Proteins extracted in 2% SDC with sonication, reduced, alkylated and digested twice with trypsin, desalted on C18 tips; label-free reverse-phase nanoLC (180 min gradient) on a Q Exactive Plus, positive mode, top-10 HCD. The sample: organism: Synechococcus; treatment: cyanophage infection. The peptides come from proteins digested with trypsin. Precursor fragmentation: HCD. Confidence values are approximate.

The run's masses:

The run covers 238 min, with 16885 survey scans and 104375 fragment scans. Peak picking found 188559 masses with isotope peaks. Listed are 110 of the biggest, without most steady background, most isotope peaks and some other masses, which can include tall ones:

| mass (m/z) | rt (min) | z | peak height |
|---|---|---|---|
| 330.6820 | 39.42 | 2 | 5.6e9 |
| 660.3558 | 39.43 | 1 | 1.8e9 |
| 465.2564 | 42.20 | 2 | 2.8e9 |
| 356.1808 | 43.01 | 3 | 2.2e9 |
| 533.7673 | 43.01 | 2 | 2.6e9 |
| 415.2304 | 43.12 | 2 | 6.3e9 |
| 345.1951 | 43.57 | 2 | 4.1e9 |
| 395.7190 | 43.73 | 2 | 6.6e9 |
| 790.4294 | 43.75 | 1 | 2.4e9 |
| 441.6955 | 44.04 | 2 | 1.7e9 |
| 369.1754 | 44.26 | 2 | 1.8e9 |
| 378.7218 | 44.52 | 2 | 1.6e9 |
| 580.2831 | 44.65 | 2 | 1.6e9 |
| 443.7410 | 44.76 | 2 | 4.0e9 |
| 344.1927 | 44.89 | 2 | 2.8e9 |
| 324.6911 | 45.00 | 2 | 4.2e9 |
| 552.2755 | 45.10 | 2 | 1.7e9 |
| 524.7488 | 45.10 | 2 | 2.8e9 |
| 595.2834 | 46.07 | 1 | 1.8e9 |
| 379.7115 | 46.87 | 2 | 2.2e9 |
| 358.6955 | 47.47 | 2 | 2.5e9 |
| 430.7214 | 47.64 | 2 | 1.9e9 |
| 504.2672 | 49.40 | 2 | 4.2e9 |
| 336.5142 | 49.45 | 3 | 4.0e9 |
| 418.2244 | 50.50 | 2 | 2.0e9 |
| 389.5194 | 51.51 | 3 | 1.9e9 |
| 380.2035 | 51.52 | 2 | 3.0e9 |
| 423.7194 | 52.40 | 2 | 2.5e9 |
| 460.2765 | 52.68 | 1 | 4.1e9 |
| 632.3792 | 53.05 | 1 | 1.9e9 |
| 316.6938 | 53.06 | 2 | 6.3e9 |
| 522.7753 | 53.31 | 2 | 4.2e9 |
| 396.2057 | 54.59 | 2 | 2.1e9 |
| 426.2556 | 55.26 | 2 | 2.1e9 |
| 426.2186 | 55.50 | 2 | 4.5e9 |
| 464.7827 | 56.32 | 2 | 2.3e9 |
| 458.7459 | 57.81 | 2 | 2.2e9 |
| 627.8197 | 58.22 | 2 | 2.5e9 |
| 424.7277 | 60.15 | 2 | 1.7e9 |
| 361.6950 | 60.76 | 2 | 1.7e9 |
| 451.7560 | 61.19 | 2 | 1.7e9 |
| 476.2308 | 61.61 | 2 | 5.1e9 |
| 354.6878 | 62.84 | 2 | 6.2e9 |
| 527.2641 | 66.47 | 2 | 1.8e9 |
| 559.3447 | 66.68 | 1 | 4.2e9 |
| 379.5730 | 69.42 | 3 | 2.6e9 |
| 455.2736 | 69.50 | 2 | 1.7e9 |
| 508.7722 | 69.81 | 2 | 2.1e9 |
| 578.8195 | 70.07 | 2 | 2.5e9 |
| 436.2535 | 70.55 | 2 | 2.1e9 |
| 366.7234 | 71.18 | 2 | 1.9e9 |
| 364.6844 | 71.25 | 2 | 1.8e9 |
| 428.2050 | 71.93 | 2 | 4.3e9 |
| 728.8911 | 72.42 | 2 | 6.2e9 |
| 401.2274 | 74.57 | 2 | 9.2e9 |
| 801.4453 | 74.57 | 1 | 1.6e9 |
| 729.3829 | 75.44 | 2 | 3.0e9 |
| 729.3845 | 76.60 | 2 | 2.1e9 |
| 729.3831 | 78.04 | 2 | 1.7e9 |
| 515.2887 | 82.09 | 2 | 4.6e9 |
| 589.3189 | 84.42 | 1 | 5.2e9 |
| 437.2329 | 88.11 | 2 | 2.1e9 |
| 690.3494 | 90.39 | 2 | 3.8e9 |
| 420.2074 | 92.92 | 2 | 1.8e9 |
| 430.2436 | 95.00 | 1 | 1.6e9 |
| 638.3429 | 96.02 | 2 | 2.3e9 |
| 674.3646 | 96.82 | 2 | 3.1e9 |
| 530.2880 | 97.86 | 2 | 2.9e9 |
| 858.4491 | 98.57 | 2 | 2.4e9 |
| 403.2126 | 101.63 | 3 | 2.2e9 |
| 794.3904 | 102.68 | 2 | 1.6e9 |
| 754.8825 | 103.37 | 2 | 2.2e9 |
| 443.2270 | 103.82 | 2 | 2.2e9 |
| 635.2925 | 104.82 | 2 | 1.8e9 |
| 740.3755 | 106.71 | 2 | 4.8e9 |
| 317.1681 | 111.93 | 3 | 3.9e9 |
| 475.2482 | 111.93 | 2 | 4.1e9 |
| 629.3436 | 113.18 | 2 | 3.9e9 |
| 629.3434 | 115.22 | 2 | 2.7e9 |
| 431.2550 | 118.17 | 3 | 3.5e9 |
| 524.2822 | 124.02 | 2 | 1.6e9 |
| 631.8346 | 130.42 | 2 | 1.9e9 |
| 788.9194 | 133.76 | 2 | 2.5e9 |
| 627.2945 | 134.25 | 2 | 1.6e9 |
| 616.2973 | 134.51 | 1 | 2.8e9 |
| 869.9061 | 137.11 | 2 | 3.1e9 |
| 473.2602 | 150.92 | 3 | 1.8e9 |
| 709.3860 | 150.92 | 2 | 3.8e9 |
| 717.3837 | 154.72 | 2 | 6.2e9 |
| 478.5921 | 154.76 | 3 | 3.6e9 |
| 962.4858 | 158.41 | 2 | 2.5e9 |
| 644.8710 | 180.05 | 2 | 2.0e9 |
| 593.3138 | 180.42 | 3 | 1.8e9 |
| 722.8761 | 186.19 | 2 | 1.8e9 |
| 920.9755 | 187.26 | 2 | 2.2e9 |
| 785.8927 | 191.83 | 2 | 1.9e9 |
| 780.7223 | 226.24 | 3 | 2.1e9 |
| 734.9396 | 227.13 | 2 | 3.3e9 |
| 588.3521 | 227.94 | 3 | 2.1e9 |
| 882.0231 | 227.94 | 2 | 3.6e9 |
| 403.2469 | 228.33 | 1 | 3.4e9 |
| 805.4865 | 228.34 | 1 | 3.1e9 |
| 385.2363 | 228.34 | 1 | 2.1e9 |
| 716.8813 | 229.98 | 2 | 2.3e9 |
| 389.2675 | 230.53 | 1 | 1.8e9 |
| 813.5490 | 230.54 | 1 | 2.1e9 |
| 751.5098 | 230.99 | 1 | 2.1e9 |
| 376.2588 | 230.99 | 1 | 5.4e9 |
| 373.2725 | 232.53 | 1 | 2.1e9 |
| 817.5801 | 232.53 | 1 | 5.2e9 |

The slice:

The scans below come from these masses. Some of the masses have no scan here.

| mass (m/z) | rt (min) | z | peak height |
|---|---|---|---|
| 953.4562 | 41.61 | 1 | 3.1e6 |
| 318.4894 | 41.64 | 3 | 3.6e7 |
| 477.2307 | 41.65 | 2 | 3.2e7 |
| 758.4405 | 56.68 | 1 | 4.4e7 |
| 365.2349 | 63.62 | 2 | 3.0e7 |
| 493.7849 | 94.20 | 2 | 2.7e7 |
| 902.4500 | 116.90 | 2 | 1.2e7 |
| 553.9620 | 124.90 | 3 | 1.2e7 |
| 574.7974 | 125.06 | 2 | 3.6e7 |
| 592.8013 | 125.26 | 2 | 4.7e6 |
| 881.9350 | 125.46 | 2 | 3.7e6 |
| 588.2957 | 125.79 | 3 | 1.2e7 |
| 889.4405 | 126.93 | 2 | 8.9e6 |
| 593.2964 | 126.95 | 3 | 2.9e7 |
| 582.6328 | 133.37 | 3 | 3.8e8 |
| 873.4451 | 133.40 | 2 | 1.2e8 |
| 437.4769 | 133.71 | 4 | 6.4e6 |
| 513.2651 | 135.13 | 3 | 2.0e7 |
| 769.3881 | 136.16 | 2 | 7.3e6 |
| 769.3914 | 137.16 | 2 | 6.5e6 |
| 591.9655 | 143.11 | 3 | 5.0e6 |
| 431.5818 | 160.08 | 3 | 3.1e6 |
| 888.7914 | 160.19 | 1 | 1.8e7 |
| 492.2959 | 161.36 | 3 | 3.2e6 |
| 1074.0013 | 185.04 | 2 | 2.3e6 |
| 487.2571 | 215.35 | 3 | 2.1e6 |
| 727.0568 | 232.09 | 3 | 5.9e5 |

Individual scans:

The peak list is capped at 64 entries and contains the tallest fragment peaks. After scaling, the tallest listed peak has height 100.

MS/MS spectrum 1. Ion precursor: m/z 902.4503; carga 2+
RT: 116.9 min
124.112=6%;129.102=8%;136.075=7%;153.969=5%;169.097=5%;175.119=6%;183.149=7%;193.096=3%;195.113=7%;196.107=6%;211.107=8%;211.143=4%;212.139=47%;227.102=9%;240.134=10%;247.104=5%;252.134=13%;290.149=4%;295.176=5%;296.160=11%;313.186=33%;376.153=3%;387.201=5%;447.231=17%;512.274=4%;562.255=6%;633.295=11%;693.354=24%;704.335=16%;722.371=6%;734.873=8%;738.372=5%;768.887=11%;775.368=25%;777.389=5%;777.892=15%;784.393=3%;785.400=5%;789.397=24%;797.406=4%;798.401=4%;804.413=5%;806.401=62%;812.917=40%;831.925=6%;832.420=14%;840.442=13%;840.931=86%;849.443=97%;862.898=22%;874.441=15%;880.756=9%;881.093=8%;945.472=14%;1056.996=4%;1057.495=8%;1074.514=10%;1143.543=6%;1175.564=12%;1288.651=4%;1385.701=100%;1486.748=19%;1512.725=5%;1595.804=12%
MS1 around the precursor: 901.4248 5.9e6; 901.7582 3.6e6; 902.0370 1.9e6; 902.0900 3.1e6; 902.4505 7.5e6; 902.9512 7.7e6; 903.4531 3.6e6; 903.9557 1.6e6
Candidate sequences: {"[Acetyl]-M[Oxidation]KTPLTEAVAAADSQGR": 0.98}
Assignments:
m/z 175.119: y1
m/z 313.186: internal-AVAA
m/z 447.231: y4
m/z 512.274: internal-PLTEA
m/z 562.255: y5
m/z 633.295: y6
m/z 693.354: y14^2+
m/z 704.335: y7
m/z 734.873: y15-18^2+
m/z 775.368: y8
m/z 874.441: y9
m/z 945.472: y10
m/z 1057.495: y11-17
m/z 1074.514: y11
m/z 1175.564: y12
m/z 1288.651: y13
m/z 1385.701: y14
m/z 1486.748: y15

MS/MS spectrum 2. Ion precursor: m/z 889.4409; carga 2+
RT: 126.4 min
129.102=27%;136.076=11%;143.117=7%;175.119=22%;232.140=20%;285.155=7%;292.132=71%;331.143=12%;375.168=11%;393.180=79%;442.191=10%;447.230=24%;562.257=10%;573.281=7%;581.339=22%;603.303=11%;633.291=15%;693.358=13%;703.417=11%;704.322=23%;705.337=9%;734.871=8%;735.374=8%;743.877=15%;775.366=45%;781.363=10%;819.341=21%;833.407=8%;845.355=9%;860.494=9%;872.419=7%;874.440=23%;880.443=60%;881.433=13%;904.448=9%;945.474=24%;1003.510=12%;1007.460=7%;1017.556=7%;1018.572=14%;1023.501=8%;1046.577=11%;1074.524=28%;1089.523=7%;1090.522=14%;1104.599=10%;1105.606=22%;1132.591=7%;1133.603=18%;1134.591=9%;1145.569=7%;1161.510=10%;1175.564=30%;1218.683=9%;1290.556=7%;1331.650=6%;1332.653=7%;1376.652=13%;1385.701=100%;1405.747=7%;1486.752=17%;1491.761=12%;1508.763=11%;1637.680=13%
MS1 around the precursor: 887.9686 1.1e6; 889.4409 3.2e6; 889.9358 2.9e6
Compared with scan 1, the neutral mass is about 26.02 Da lighter. Recurring here: scan 1's y8, y9, y10, y11, y12, y14, y14^2+ and y15.
Candidate sequences: {"M[Dioxidation]KTPLTEAVAAADSQGR": 0.90}
Assignments:
m/z 175.119: y1
m/z 232.140: y2
m/z 292.132: b2
m/z 375.168: b3-18
m/z 393.180: b3
m/z 447.230: y4
m/z 562.257: y5
m/z 633.291: y6
m/z 693.358: y14^2+
m/z 734.871: y15-18^2+
m/z 735.374: y15-18^2+ isotope
m/z 743.877: y15^2+
m/z 775.366: y8
m/z 833.407: b7
m/z 874.440: y9
m/z 880.443: p-18^2+
m/z 904.448: b8
m/z 945.474: y10
m/z 1003.510: b9
m/z 1074.524: y11
m/z 1175.564: y12
m/z 1331.650: b13
m/z 1332.653: b13 isotope
m/z 1385.701: y14
m/z 1486.752: y15

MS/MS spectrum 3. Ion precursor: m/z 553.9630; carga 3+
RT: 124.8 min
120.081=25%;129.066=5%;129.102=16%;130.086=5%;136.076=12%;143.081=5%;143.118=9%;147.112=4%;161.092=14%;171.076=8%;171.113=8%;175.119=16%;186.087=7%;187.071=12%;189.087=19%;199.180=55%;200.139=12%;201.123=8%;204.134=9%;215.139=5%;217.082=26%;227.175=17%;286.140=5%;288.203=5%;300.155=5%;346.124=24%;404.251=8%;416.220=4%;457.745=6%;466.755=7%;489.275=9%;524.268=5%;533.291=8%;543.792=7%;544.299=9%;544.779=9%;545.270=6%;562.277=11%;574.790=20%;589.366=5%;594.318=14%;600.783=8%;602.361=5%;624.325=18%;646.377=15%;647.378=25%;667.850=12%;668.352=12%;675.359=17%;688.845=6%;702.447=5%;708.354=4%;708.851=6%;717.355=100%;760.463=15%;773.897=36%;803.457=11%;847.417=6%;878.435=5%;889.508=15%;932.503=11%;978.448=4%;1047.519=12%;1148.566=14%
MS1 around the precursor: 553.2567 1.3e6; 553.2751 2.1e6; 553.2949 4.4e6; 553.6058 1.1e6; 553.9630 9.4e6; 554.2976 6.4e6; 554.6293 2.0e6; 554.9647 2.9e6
Candidate sequences: {"ILGEVTDEKLNC[Carbamidomethyl]LR": 0.99}
Assignments:
m/z 143.118: internal-LG-28
m/z 171.113: internal-LG
m/z 175.119: y1
m/z 187.071: internal-GE
m/z 189.087: internal-TD-28
m/z 199.180: a2
m/z 201.123: internal-VT
m/z 217.082: internal-TD
m/z 227.175: b2
m/z 286.140: internal-GEV
m/z 288.203: y2
m/z 300.155: internal-LGE
m/z 346.124: internal-TDE
m/z 457.745: y7-18^2+
m/z 466.755: y7^2+
m/z 524.268: y8^2+
m/z 562.277: y4
m/z 574.790: y9^2+
m/z 624.325: y10^2+
m/z 675.359: y5
m/z 688.845: y11^2+
m/z 708.354: y12-18^2+
m/z 708.851: y12-18^2+ isotope
m/z 717.355: y12^2+
m/z 773.897: y13^2+
m/z 803.457: y6
m/z 932.503: y7
m/z 1047.519: y8
m/z 1148.566: y9

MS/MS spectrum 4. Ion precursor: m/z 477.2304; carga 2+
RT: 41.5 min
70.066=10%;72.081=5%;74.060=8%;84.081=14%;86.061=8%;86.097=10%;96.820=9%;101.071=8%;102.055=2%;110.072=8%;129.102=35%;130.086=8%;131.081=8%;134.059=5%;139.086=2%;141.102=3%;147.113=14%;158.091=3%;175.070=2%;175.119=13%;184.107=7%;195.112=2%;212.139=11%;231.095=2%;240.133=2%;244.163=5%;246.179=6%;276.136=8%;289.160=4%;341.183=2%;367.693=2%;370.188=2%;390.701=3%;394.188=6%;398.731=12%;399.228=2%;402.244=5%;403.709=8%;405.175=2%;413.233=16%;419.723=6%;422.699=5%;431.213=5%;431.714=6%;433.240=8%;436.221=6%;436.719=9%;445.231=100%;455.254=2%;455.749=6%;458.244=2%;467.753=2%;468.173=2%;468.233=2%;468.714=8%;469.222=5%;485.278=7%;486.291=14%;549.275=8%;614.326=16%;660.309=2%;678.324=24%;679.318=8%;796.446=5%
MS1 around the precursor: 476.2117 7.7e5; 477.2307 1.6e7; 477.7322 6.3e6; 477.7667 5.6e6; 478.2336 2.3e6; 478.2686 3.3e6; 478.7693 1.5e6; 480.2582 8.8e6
Candidate sequences: {"M[Oxidation]KEM[Oxidation]LNR": 0.99}
Assignments:
m/z 84.081: Imm-K-17
m/z 86.097: Imm-L/I
m/z 102.055: Imm-E
m/z 158.091: y1-17
m/z 175.119: y1
m/z 212.139: b2-64
m/z 276.136: b2
m/z 289.160: y2
m/z 341.183: b3-64
m/z 402.244: y3
m/z 403.709: y6^2+
m/z 405.175: b3
m/z 445.231: p-64^2+
m/z 468.233: p-18^2+
m/z 468.714: p-17^2+
m/z 485.278: y4-64
m/z 549.275: y4
m/z 614.326: y5-64
m/z 660.309: y5-18
m/z 678.324: y5

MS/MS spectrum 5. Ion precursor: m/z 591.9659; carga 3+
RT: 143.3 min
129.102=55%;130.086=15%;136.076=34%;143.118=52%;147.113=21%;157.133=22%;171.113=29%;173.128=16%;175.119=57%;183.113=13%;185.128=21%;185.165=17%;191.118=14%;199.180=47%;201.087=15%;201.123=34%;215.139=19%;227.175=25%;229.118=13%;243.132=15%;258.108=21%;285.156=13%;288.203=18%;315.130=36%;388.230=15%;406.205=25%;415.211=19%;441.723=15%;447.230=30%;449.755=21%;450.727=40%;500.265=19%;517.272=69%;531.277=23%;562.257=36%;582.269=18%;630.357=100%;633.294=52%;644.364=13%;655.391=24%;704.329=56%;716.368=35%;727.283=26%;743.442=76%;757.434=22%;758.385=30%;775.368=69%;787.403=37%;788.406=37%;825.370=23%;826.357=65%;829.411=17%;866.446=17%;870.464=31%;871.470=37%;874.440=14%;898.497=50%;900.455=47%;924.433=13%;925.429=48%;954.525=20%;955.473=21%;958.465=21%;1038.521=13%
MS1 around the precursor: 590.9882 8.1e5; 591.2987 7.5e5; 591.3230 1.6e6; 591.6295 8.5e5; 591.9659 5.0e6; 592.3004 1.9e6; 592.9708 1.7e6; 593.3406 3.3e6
Candidate sequences: {"MKT[Formyl]PLTEAVAAADSQGR": 0.35, "MKTPLT[Formyl]EAVAAADSQGR": 0.35, "[Formyl]-MKTPLTEAVAAADSQGR": 0.10, "anything else": 0.20}
Assignments for the first candidate:
m/z 175.119: y1
m/z 258.108: internal-AAD
m/z 406.205: b7-18^2+
m/z 415.211: b7^2+
m/z 441.723: b8-18^2+
m/z 447.230: y4
m/z 450.727: b8^2+
m/z 500.265: b9^2+
m/z 562.257: y5
m/z 633.294: y6
m/z 704.329: y7
m/z 775.368: y8
m/z 829.411: b7
m/z 874.440: y9
m/z 900.455: b8

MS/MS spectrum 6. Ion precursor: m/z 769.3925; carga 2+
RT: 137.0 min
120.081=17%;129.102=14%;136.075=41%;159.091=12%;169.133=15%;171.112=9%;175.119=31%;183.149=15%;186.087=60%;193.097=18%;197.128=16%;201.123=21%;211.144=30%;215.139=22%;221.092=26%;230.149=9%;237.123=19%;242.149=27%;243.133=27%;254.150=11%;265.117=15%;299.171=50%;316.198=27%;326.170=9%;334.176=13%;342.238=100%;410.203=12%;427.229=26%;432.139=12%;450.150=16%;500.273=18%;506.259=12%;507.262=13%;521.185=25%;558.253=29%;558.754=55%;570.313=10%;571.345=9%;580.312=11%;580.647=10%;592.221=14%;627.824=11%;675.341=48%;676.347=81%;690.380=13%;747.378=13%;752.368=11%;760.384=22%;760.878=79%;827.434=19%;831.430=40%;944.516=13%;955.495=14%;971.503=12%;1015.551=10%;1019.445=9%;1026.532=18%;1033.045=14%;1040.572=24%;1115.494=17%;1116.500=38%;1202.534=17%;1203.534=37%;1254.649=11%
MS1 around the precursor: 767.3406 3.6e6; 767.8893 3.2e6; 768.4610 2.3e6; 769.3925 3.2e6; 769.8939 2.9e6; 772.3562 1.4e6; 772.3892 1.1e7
Candidate sequences: {"WPDLAQHTLEATR": 0.99}
Assignments:
m/z 159.091: Imm-W
m/z 175.119: y1
m/z 326.170: internal-PDL
m/z 570.313: y10^2+
m/z 627.824: y11^2+
m/z 676.347: y12^2+
m/z 690.380: y6
m/z 760.384: p-18^2+
m/z 760.878: p-17^2+
m/z 827.434: y7
m/z 955.495: y8
m/z 1026.532: y9
m/z 1254.649: y11

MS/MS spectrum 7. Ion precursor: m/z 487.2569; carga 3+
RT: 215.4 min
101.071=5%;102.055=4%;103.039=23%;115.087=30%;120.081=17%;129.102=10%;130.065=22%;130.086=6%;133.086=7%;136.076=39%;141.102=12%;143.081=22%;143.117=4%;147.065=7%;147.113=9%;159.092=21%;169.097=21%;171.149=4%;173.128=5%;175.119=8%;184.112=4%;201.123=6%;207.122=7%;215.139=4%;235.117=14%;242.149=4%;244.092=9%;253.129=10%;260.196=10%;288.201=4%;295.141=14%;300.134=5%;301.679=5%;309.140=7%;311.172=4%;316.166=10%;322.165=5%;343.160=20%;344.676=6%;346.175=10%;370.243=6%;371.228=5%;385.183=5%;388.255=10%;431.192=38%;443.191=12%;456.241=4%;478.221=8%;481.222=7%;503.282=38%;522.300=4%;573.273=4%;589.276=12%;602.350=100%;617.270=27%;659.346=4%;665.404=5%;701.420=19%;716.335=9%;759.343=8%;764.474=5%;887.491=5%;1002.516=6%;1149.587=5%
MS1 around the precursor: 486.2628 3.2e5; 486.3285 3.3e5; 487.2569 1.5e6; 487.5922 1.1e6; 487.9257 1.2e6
Candidate sequences: {"AAPAFDWVVDQLK": 0.99}
Assignments:
m/z 101.071: Imm-Q
m/z 115.087: a2
m/z 120.081: Imm-F
m/z 129.102: y1-18
m/z 130.086: y1-17
m/z 141.102: internal-AP-28
m/z 143.081: b2
m/z 147.113: y1
m/z 159.092: Imm-W
m/z 169.097: internal-AP
m/z 242.149: internal-QL
m/z 244.092: internal-DQ
m/z 260.196: y2
m/z 301.679: y5^2+
m/z 311.172: b4
m/z 316.166: internal-PAF
m/z 343.160: internal-VDQ
m/z 370.243: y3-18
m/z 371.228: y3-17
m/z 388.255: y3
m/z 431.192: internal-PAFD
m/z 456.241: internal-VDQL
m/z 503.282: y4
m/z 602.350: y5
m/z 617.270: internal-PAFDW
m/z 659.346: y11^2+
m/z 701.420: y6
m/z 716.335: internal-PAFDWV
m/z 759.343: b7
m/z 887.491: y7
m/z 1002.516: y8
m/z 1149.587: y9

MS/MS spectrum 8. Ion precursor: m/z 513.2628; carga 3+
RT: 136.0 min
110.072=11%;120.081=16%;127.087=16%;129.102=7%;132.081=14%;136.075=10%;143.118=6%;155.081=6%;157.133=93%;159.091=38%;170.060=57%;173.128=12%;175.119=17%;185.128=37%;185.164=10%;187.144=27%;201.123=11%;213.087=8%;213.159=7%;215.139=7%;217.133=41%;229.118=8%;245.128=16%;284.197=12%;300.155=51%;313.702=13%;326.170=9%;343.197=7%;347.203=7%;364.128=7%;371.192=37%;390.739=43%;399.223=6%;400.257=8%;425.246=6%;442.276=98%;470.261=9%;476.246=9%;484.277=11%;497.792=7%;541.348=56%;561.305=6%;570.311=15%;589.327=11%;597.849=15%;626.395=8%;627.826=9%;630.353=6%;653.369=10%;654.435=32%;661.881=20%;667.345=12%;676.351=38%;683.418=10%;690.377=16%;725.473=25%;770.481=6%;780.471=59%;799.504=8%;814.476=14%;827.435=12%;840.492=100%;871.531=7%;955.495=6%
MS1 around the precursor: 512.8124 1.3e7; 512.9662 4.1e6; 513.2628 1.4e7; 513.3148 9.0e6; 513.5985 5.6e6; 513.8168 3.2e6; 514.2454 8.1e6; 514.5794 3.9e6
Same neutral mass as scan 6, at another charge. Shared peaks include that scan's y1, y6, y7, y8, y10^2+, y11^2+ and y12^2+.
Candidate sequences: {"WPDLAQHTLEATR": 0.99}
Assignments:
m/z 110.072: Imm-H
m/z 159.091: Imm-W
m/z 175.119: y1
m/z 347.203: y3
m/z 476.246: y4
m/z 561.305: y10-18^2+
m/z 570.311: y10^2+
m/z 589.327: y5
m/z 627.826: y11^2+
m/z 667.345: y12-18^2+
m/z 676.351: y12^2+
m/z 690.377: y6
m/z 827.435: y7
m/z 955.495: y8

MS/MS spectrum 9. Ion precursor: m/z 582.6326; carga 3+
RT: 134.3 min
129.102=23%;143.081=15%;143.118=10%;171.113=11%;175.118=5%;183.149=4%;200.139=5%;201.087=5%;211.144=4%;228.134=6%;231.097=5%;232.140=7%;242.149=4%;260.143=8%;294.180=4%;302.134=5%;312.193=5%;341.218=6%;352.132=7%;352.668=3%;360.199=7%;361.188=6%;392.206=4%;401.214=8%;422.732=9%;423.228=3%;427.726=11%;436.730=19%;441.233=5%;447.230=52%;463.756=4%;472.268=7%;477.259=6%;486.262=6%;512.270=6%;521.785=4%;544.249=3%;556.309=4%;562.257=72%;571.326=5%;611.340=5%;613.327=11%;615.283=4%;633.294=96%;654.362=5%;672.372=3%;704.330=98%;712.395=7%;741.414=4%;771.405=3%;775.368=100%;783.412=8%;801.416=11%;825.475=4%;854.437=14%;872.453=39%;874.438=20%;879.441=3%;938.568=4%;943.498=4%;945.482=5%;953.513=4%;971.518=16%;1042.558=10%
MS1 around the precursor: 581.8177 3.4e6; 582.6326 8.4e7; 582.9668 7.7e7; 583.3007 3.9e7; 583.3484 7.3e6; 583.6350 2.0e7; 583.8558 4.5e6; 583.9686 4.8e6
Against scan 2, the neutral mass is about 31.99 Da lighter. The peaks in common include scan 2's y1, y2, y4, y5, y6, y8 and y9. Moved by the same mass: that scan's b2 to 260.143, b3 to 361.188, b7 to 801.416, b8 to 872.453, b9 to 971.518.
Candidate sequences: {"MKTPLTEAVAAADSQGR": 0.99}
Assignments:
m/z 143.081: internal-AA
m/z 143.118: internal-AV-28
m/z 171.113: internal-AV
m/z 175.118: y1
m/z 183.149: internal-PL-28
m/z 201.087: internal-EA
m/z 211.144: internal-PL
m/z 231.097: internal-TE
m/z 232.140: y2
m/z 242.149: internal-AVA
m/z 260.143: b2
m/z 294.180: internal-TPL-18
m/z 302.134: internal-TEA
m/z 312.193: internal-TPL
m/z 352.668: y7^2+
m/z 360.199: y3
m/z 361.188: b3
m/z 392.206: b7-18^2+
m/z 401.214: b7^2+
m/z 427.726: b8-18^2+
m/z 436.730: b8^2+
m/z 441.233: internal-PLTE
m/z 447.230: y4
m/z 477.259: b9-18^2+
m/z 486.262: b9^2+
m/z 512.270: internal-PLTEA
m/z 521.785: b10^2+
m/z 544.249: y5-18
m/z 562.257: y5
m/z 571.326: b5
m/z 611.340: internal-PLTEAV
m/z 615.283: y6-18
m/z 633.294: y6
m/z 654.362: b6-18
m/z 672.372: b6
m/z 704.330: y7
m/z 775.368: y8
m/z 783.412: b7-18
m/z 801.416: b7
m/z 854.437: b8-18
m/z 872.453: b8
m/z 874.438: y9
m/z 953.513: b9-18
m/z 971.518: b9
m/z 1042.558: b10

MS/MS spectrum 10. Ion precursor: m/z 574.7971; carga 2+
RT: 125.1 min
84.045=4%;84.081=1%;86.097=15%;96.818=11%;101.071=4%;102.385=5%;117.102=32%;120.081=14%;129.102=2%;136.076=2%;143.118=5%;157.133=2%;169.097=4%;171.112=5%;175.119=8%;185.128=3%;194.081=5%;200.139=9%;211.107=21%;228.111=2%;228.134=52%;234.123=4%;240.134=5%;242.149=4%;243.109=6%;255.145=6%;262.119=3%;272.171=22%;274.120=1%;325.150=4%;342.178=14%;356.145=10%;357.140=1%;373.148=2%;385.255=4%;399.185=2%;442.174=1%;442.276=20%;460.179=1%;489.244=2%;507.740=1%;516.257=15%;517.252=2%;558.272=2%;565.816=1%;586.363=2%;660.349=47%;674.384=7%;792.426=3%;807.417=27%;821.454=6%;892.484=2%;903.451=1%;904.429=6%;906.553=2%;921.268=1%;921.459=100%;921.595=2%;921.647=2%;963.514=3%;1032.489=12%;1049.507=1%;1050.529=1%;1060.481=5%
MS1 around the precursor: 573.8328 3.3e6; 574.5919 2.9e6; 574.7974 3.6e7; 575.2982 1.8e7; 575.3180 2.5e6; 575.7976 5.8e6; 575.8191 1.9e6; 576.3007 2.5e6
Candidate sequences: {"VQNFSMGLPR": 0.99}
Assignments:
m/z 84.045: Imm-Q-17
m/z 86.097: Imm-L/I
m/z 101.071: Imm-Q
m/z 120.081: Imm-F
m/z 143.118: internal-GL-28
m/z 171.112: internal-GL
m/z 175.119: y1
m/z 200.139: a2
m/z 211.107: b2-17
m/z 228.134: b2
m/z 234.123: internal-NF-28
m/z 243.109: internal-QN
m/z 255.145: y2-17
m/z 262.119: internal-NF
m/z 272.171: y2
m/z 325.150: b3-17
m/z 342.178: b3
m/z 385.255: y3
m/z 442.276: y4
m/z 489.244: b4
m/z 516.257: y9-18^2+
m/z 558.272: b5-18
m/z 660.349: y6
m/z 807.417: y7
m/z 903.451: y8-18
m/z 904.429: y8-17
m/z 921.459: y8
m/z 1032.489: y9-17

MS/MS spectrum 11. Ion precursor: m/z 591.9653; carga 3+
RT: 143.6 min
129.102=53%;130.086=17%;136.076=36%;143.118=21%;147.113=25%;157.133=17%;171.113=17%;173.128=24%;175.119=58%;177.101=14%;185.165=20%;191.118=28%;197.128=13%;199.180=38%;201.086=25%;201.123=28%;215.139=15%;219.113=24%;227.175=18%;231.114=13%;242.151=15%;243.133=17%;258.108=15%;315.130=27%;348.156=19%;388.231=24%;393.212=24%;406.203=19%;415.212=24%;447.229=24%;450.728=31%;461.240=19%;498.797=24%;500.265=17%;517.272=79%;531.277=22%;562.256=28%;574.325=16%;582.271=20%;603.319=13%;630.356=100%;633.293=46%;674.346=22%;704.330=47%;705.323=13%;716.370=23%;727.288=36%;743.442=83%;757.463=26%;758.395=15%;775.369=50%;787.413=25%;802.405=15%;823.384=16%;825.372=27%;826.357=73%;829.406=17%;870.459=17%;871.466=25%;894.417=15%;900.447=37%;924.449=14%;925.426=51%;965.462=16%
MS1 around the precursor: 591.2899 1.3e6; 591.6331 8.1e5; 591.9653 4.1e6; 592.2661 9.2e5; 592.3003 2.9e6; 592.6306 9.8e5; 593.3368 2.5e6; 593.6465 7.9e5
Candidate sequences: {"MKT[Formyl]PLTEAVAAADSQGR": 0.40, "MKTPLT[Formyl]EAVAAADSQGR": 0.40, "[Formyl]-MKTPLTEAVAAADSQGR": 0.05, "anything else": 0.15}
Assignments for the first candidate:
m/z 175.119: y1
m/z 242.151: internal-AVA
m/z 258.108: internal-AAD
m/z 406.203: b7-18^2+
m/z 415.212: b7^2+
m/z 447.229: y4
m/z 450.728: b8^2+
m/z 500.265: b9^2+
m/z 562.256: y5
m/z 633.293: y6
m/z 704.330: y7
m/z 775.369: y8
m/z 829.406: b7
m/z 900.447: b8

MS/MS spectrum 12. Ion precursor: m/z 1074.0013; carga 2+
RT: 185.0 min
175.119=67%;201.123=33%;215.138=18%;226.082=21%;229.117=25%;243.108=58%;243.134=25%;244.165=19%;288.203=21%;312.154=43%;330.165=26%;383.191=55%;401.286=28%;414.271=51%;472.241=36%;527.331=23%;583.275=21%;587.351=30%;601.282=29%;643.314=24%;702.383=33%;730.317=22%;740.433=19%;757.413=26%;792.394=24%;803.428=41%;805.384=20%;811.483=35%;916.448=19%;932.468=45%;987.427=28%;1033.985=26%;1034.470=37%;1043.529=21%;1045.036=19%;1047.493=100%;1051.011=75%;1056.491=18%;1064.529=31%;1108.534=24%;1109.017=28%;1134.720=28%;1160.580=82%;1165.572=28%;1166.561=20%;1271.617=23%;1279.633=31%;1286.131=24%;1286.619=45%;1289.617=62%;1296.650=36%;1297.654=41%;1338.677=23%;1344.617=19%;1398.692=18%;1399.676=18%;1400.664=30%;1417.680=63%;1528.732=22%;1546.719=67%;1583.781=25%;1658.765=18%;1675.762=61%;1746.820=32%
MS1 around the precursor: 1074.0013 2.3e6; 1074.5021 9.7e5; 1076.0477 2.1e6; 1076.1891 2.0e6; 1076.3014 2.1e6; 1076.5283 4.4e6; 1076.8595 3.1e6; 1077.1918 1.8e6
Candidate sequences: {"DLTAAEEQELDETDADLLR": 0.99}
Assignments:
m/z 175.119: y1
m/z 201.123: a2
m/z 215.138: internal-LT
m/z 229.117: b2
m/z 243.134: internal-EL
m/z 288.203: y2
m/z 312.154: b3-18
m/z 330.165: b3
m/z 383.191: b4-18
m/z 401.286: y3
m/z 472.241: b5
m/z 583.275: b6-18
m/z 587.351: y5
m/z 601.282: b6
m/z 702.383: y6
m/z 730.317: b7
m/z 803.428: y7
m/z 932.468: y8
m/z 987.427: b9
m/z 1047.493: y9
m/z 1160.580: y10
m/z 1271.617: y11-18
m/z 1289.617: y11
m/z 1399.676: y12-18
m/z 1400.664: y12-17
m/z 1417.680: y12
m/z 1546.719: y13
m/z 1675.762: y14

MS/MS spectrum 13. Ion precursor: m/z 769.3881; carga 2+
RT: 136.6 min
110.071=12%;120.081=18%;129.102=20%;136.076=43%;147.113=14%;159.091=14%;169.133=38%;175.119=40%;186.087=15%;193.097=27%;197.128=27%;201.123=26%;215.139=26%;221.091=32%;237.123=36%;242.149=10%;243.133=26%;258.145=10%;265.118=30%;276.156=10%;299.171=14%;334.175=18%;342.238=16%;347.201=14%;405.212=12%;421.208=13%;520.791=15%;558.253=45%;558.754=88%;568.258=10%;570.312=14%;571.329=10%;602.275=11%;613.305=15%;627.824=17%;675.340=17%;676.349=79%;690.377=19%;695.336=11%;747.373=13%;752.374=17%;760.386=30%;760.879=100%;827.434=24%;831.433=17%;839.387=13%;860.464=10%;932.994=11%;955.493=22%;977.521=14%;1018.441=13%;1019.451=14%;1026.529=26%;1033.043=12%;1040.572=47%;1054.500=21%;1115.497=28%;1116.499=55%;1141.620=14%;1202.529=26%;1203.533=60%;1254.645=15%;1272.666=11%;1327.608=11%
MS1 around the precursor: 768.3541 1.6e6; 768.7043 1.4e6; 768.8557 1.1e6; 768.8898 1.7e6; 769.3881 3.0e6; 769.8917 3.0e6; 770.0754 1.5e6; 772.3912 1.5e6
Same neutral mass as scan 8, in a different charge state. Shared peaks include that scan's y1, y3, y6, y7, y8, y10^2+, y11^2+ and y12^2+.
Candidate sequences: {"WPDLAQHTLEATR": 0.99}
Assignments:
m/z 110.071: Imm-H
m/z 159.091: Imm-W
m/z 175.119: y1
m/z 347.201: y3
m/z 405.212: y7-18^2+
m/z 570.312: y10^2+
m/z 627.824: y11^2+
m/z 676.349: y12^2+
m/z 690.377: y6
m/z 760.386: p-18^2+
m/z 760.879: p-17^2+
m/z 827.434: y7
m/z 955.493: y8
m/z 1026.529: y9
m/z 1254.645: y11

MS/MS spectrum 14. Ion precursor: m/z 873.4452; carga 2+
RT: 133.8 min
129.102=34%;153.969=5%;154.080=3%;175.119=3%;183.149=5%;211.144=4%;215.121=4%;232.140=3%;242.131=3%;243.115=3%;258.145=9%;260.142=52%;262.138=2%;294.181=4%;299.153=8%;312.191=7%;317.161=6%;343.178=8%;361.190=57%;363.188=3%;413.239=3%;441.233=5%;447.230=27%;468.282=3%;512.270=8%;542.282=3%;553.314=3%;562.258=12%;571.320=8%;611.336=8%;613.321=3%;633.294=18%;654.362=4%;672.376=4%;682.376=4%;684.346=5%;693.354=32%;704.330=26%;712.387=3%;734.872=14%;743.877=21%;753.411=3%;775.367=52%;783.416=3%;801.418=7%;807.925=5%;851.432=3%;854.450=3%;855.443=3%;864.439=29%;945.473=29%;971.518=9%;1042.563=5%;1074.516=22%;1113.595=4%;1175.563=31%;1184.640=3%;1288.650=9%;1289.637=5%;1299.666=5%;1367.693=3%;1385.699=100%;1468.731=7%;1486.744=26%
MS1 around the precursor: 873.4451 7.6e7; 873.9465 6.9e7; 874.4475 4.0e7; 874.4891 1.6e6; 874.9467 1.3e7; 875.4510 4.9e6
Same neutral mass as scan 9, at another charge and at about the same time. The peaks in common include scan 9's b10, y1, y2, y4, y5, y6, y7 and y8.
Candidate sequences: {"MKTPLTEAVAAADSQGR": 0.99}
Assignments:
m/z 175.119: y1
m/z 183.149: internal-PL-28
m/z 211.144: internal-PL
m/z 232.140: y2
m/z 242.131: b2-18
m/z 243.115: b2-17
m/z 260.142: b2
m/z 294.181: internal-TPL-18
m/z 312.191: internal-TPL
m/z 343.178: b3-18
m/z 361.190: b3
m/z 413.239: internal-TPLT
m/z 441.233: internal-PLTE
m/z 447.230: y4
m/z 512.270: internal-PLTEA
m/z 553.314: b5-18
m/z 562.258: y5
m/z 571.320: b5
m/z 611.336: internal-PLTEAV
m/z 633.294: y6
m/z 654.362: b6-18
m/z 672.376: b6
m/z 684.346: y14-18^2+
m/z 693.354: y14^2+
m/z 704.330: y7
m/z 734.872: y15-18^2+
m/z 743.877: y15^2+
m/z 775.367: y8
m/z 801.418: b7
m/z 807.925: y16^2+
m/z 854.450: b8-18
m/z 864.439: p-18^2+
m/z 945.473: y10
m/z 971.518: b9
m/z 1042.563: b10
m/z 1074.516: y11
m/z 1113.595: b11
m/z 1175.563: y12
m/z 1184.640: b12
m/z 1288.650: y13
m/z 1299.666: b13
m/z 1367.693: y14-18
m/z 1385.699: y14
m/z 1468.731: y15-18
m/z 1486.744: y15

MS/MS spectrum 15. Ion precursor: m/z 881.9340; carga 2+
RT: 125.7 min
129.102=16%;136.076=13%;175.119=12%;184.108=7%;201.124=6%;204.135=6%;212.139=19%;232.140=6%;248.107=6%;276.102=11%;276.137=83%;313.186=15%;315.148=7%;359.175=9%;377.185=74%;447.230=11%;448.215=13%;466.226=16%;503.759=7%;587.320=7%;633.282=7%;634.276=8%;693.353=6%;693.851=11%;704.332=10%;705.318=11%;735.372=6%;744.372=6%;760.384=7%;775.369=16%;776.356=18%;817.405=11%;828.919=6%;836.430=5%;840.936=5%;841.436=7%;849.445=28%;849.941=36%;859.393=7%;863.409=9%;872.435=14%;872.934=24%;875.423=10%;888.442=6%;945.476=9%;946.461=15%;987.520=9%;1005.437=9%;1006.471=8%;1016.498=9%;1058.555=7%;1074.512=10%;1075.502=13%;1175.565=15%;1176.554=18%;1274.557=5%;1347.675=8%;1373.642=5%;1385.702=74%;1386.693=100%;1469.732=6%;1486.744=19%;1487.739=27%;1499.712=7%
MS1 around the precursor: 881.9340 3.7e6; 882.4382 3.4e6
Candidate sequences: {"M[Oxidation]KTPLTEAVAAADSQ[Deamidated]GR": 0.95}
Assignments:
m/z 175.119: y1
m/z 212.139: b2-64
m/z 232.140: y2
m/z 276.137: b2
m/z 313.186: b3-64
m/z 359.175: b3-18
m/z 377.185: b3
m/z 448.215: y4
m/z 587.320: b5
m/z 634.276: y6
m/z 693.851: y14^2+
m/z 705.318: y7
m/z 735.372: y15-18^2+
m/z 744.372: y15^2+
m/z 776.356: y8
m/z 817.405: b7
m/z 849.941: p-64^2+
m/z 872.934: p-18^2+
m/z 875.423: y9
m/z 888.442: b8
m/z 946.461: y10
m/z 987.520: b9
m/z 1058.555: b10
m/z 1075.502: y11
m/z 1176.554: y12
m/z 1386.693: y14
m/z 1469.732: y15-18
m/z 1487.739: y15

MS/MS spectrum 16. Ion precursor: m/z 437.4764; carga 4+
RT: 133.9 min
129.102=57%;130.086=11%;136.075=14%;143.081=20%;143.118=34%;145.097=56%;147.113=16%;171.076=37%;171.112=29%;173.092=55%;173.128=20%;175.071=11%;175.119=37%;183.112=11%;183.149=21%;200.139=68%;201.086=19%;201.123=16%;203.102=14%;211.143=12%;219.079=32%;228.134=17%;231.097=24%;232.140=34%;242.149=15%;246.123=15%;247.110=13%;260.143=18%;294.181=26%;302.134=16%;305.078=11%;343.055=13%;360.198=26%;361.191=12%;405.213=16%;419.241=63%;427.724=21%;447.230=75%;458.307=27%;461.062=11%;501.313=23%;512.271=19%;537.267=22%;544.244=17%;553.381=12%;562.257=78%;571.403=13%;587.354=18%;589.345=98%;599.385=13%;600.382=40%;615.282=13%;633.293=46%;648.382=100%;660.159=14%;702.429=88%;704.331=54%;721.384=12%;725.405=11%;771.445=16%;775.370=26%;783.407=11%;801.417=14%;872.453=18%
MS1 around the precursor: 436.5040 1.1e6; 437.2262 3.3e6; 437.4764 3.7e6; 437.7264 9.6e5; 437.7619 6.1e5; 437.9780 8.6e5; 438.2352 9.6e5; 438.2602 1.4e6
Candidate sequences: {"MKTPLTEAVAAADSQGR picked at isotope +1": 0.99}
Assignments:
m/z 175.119: y1
m/z 232.140: y2
m/z 242.149: internal-AVA
m/z 260.143: b2
m/z 302.134: internal-TEA
m/z 360.198: y3
m/z 361.191: b3
m/z 427.724: b8-18^2+
m/z 447.230: y4
m/z 512.271: internal-PLTEA
m/z 544.244: y5-18
m/z 562.257: y5
m/z 615.282: y6-18
m/z 633.293: y6
m/z 704.331: y7
m/z 775.370: y8
m/z 783.407: b7-18
m/z 801.417: b7
m/z 872.453: b8

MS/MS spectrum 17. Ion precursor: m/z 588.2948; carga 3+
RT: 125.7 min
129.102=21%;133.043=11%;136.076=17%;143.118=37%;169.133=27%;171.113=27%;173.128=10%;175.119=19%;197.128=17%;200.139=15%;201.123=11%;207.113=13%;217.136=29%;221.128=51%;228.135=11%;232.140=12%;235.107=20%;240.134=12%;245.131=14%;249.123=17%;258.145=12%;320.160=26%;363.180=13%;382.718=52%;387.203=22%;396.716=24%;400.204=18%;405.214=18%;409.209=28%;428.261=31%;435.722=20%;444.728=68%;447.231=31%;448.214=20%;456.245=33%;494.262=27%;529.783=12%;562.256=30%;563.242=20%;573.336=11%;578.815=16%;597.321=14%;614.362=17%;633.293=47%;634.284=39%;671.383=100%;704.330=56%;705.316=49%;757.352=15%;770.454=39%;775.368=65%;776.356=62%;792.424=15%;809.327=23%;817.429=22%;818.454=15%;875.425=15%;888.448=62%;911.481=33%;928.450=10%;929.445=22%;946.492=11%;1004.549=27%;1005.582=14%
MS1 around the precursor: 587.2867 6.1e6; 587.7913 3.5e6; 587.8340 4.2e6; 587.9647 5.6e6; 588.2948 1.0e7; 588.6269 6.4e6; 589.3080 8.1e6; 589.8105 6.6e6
The same neutral mass as scan 15, at another charge and at about the same time. Shared peaks include scan 15's b8, y1, y2, y4, y6, y7, y8 and y9.
Candidate sequences: {"M[Oxidation]KTPLTEAVAAADSQ[Deamidated]GR": 0.55, "M[Oxidation]KTPLTEAVAAADSQGR picked at isotope +1": 0.35}
Assignments for the first candidate:
m/z 175.119: y1
m/z 232.140: y2
m/z 400.204: b7-18^2+
m/z 409.209: b7^2+
m/z 435.722: b8-18^2+
m/z 444.728: b8^2+
m/z 448.214: y4
m/z 494.262: b9^2+
m/z 529.783: b10^2+
m/z 563.242: y5
m/z 634.284: y6
m/z 705.316: y7
m/z 776.356: y8
m/z 875.425: y9
m/z 888.448: b8
m/z 928.450: y10-18

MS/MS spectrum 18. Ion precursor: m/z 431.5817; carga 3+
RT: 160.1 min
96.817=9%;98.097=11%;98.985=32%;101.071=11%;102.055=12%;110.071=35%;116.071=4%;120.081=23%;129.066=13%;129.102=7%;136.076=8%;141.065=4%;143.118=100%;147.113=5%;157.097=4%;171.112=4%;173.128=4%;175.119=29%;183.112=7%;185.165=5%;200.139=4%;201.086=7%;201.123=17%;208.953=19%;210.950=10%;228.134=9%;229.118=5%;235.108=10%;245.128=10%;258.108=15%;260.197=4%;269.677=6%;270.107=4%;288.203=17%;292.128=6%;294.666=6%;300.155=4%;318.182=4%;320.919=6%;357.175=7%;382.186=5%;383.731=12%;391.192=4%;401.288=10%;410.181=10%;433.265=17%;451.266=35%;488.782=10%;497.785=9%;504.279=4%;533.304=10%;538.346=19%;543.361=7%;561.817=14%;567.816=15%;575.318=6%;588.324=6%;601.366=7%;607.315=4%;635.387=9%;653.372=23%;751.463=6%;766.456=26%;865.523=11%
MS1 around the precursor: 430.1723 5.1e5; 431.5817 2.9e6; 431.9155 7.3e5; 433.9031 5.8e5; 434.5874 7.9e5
Candidate sequences: {"[Carbamidomethyl]-LGAEVIDHLLR": 0.85, "anything else": 0.15}
Assignments:
m/z 101.071: internal-GA-28
m/z 102.055: Imm-E
m/z 110.071: Imm-H
m/z 129.066: internal-GA
m/z 143.118: a1
m/z 171.112: b1
m/z 175.119: y1
m/z 200.139: a2
m/z 201.086: internal-AE
m/z 201.123: internal-EV-28
m/z 228.134: b2
m/z 229.118: internal-EV
m/z 258.108: internal-GAE
m/z 269.677: y4^2+
m/z 288.203: y2
m/z 300.155: internal-AEV
m/z 318.182: y5-18^2+
m/z 357.175: internal-GAEV
m/z 383.731: y6^2+
m/z 401.288: y3
m/z 433.265: y7^2+
m/z 488.782: y8-18^2+
m/z 497.785: y8^2+
m/z 533.304: y9^2+
m/z 538.346: y4
m/z 561.817: y10^2+
m/z 653.372: y5
m/z 766.456: y6
m/z 865.523: y7

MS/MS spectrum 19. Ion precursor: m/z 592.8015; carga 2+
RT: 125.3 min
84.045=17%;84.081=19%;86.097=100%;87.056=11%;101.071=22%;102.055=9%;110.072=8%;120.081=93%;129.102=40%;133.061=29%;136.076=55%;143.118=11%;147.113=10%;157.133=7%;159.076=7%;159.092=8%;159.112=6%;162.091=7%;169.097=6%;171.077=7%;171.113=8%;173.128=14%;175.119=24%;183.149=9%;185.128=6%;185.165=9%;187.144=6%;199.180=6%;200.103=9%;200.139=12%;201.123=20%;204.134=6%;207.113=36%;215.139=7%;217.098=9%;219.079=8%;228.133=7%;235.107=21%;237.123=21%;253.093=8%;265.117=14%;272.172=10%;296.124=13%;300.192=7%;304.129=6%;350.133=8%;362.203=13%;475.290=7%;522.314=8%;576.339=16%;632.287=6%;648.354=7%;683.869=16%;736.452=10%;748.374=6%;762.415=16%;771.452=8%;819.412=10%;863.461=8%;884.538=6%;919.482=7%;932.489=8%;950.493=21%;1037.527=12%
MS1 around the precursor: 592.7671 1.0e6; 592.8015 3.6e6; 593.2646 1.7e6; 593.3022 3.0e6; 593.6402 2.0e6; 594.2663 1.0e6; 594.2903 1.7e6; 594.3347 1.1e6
Candidate sequences: {"FSSTWTLGTGK": 0.99}
Assignments:
m/z 84.081: Imm-K-17
m/z 86.097: Imm-L/I
m/z 120.081: Imm-F
m/z 129.102: y1-18
m/z 143.118: internal-LG-28
m/z 147.113: y1
m/z 159.076: internal-GT
m/z 159.092: Imm-W
m/z 171.113: internal-LG
m/z 187.144: internal-TL-28
m/z 204.134: y2
m/z 207.113: a2
m/z 215.139: internal-TL
m/z 217.098: b2-18
m/z 235.107: b2
m/z 304.129: b3-18
m/z 362.203: y4
m/z 475.290: y5
m/z 576.339: y6
m/z 762.415: y7
m/z 863.461: y8
m/z 932.489: y9-18
m/z 950.493: y9
m/z 1037.527: y10

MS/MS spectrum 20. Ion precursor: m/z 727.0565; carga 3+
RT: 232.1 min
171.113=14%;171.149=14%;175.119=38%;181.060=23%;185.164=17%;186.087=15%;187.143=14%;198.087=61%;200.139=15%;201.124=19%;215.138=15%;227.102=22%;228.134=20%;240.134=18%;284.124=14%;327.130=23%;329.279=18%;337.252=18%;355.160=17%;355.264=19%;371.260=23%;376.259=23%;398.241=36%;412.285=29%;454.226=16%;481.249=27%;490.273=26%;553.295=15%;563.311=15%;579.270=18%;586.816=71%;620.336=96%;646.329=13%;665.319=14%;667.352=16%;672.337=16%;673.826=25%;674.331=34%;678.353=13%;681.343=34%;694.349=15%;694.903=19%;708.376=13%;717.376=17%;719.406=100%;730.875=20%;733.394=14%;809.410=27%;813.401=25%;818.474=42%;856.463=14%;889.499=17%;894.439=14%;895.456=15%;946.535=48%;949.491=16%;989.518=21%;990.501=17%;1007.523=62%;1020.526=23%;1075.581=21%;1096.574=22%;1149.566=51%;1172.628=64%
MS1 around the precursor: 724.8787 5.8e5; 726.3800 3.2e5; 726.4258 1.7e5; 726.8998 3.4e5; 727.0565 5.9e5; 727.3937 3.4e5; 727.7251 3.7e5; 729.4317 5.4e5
Candidate sequences: {"NANHKLDTLPEGAVVGTSSLR": 0.99}
Assignments:
m/z 171.113: internal-AV
m/z 175.119: y1
m/z 186.087: b2
m/z 187.143: internal-TL-28
m/z 201.124: internal-SL
m/z 215.138: internal-TL
m/z 227.102: internal-PE
m/z 228.134: internal-GAV
m/z 284.124: internal-PEG
m/z 355.160: internal-PEGA
m/z 454.226: internal-PEGAV
m/z 553.295: internal-PEGAVV
m/z 563.311: y5
m/z 586.816: y12^2+
m/z 620.336: y6
m/z 672.337: b13-18^2+
m/z 681.343: b13^2+
m/z 719.406: y7
m/z 730.875: b14^2+
m/z 818.474: y8
m/z 889.499: y9
m/z 894.439: b8
m/z 946.535: y10
m/z 989.518: b9-18
m/z 990.501: b9-17
m/z 1007.523: b9
m/z 1075.581: y11
m/z 1172.628: y12

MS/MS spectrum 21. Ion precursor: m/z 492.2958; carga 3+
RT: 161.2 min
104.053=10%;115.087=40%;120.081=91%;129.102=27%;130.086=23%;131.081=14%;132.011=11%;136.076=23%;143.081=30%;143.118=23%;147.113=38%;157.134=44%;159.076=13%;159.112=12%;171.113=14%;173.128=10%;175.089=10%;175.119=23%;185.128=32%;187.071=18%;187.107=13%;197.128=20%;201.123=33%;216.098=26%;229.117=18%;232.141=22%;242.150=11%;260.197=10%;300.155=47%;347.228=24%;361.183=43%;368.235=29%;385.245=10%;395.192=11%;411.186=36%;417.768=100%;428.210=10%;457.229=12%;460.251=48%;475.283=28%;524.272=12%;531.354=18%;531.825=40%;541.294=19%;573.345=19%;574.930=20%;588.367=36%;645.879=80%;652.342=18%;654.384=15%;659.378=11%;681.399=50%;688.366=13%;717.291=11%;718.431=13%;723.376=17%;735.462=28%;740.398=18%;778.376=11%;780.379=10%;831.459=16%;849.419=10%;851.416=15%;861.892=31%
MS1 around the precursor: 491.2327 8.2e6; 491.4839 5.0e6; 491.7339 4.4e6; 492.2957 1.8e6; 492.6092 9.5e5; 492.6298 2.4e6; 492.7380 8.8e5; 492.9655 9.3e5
Candidate sequences: {"IADIIDVPLPRPR": 0.99}
Assignments:
m/z 157.134: a2
m/z 175.119: y1
m/z 185.128: b2
m/z 300.155: b3
m/z 368.235: y6^2+
m/z 417.768: y7^2+
m/z 457.229: internal-DIID
m/z 475.283: y8^2+
m/z 531.825: y9^2+
m/z 588.367: y10^2+
m/z 645.879: y11^2+
m/z 681.399: y12^2+
m/z 718.431: y6-17
m/z 735.462: y6

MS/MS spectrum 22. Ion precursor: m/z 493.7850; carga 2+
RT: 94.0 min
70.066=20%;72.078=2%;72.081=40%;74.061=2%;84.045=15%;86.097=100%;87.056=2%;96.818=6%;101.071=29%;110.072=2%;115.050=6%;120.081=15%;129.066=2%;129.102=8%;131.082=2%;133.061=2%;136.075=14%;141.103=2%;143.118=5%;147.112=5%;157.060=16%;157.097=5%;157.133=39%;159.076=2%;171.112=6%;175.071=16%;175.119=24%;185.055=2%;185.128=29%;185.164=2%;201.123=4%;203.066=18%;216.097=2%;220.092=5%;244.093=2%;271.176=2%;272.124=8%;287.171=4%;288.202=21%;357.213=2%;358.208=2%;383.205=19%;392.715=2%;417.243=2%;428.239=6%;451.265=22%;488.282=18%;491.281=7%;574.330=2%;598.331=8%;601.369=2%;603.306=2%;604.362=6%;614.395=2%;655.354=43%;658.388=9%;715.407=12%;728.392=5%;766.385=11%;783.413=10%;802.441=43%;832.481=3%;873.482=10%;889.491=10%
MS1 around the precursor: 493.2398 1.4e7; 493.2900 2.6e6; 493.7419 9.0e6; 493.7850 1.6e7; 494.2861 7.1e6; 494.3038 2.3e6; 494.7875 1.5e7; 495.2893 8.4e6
Candidate sequences: {"LASGGIAELR": 0.99}
Assignments:
m/z 84.045: Imm-E-18
m/z 86.097: Imm-L/I
m/z 87.056: internal-GG-28
m/z 115.050: internal-GG
m/z 131.082: internal-AS-28
m/z 143.118: internal-GI-28
m/z 157.133: a2
m/z 159.076: internal-AS
m/z 171.112: internal-GI
m/z 175.119: y1
m/z 185.128: b2
m/z 216.097: internal-ASG
m/z 271.176: y2-17
m/z 288.202: y2
m/z 358.208: y7^2+
m/z 392.715: y8-18^2+
m/z 417.243: y3
m/z 428.239: y9-18^2+
m/z 488.282: y4
m/z 601.369: y5
m/z 658.388: y6
m/z 715.407: y7
m/z 802.441: y8
m/z 873.482: y9
Likely also present: SDQGFYIR/2 at m/z 493.24, with b2 203.066, y3 451.265, y4 598.331, y5 655.354, y6 783.413

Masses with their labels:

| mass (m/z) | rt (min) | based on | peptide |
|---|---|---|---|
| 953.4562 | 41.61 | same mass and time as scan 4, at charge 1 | M[Oxidation]KEM[Oxidation]LNR |
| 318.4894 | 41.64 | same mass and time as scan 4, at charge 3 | M[Oxidation]KEM[Oxidation]LNR |
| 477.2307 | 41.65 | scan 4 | M[Oxidation]KEM[Oxidation]LNR |
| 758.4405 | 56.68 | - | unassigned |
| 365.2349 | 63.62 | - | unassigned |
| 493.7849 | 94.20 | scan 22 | LASGGIAELR |
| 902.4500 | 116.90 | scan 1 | [Acetyl]-M[Oxidation]KTPLTEAVAAADSQGR |
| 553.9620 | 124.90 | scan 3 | ILGEVTDEKLNC[Carbamidomethyl]LR |
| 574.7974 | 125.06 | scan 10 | VQNFSMGLPR |
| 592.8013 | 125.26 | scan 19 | FSSTWTLGTGK |
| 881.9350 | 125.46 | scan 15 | M[Oxidation]KTPLTEAVAAADSQ[Deamidated]GR |
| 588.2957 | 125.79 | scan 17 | M[Oxidation]KTPLTEAVAAADSQ[Deamidated]GR (uncertain) |
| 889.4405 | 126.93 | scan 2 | M[Dioxidation]KTPLTEAVAAADSQGR |
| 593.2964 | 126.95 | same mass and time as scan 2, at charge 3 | M[Dioxidation]KTPLTEAVAAADSQGR |
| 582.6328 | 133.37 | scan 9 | MKTPLTEAVAAADSQGR |
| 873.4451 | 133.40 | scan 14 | MKTPLTEAVAAADSQGR |
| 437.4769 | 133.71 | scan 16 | MKTPLTEAVAAADSQGR picked at isotope +1 |
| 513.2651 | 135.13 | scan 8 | WPDLAQHTLEATR |
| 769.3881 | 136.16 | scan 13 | WPDLAQHTLEATR |
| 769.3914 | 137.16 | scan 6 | WPDLAQHTLEATR |
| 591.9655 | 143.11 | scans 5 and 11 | MKT[Formyl]PLTEAVAAADSQGR (site uncertain) |
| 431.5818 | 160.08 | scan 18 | [Carbamidomethyl]-LGAEVIDHLLR |
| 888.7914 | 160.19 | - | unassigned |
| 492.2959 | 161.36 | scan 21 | IADIIDVPLPRPR |
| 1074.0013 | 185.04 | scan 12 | DLTAAEEQELDETDADLLR |
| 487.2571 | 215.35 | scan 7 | AAPAFDWVVDQLK |
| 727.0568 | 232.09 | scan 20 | NANHKLDTLPEGAVVGTSSLR |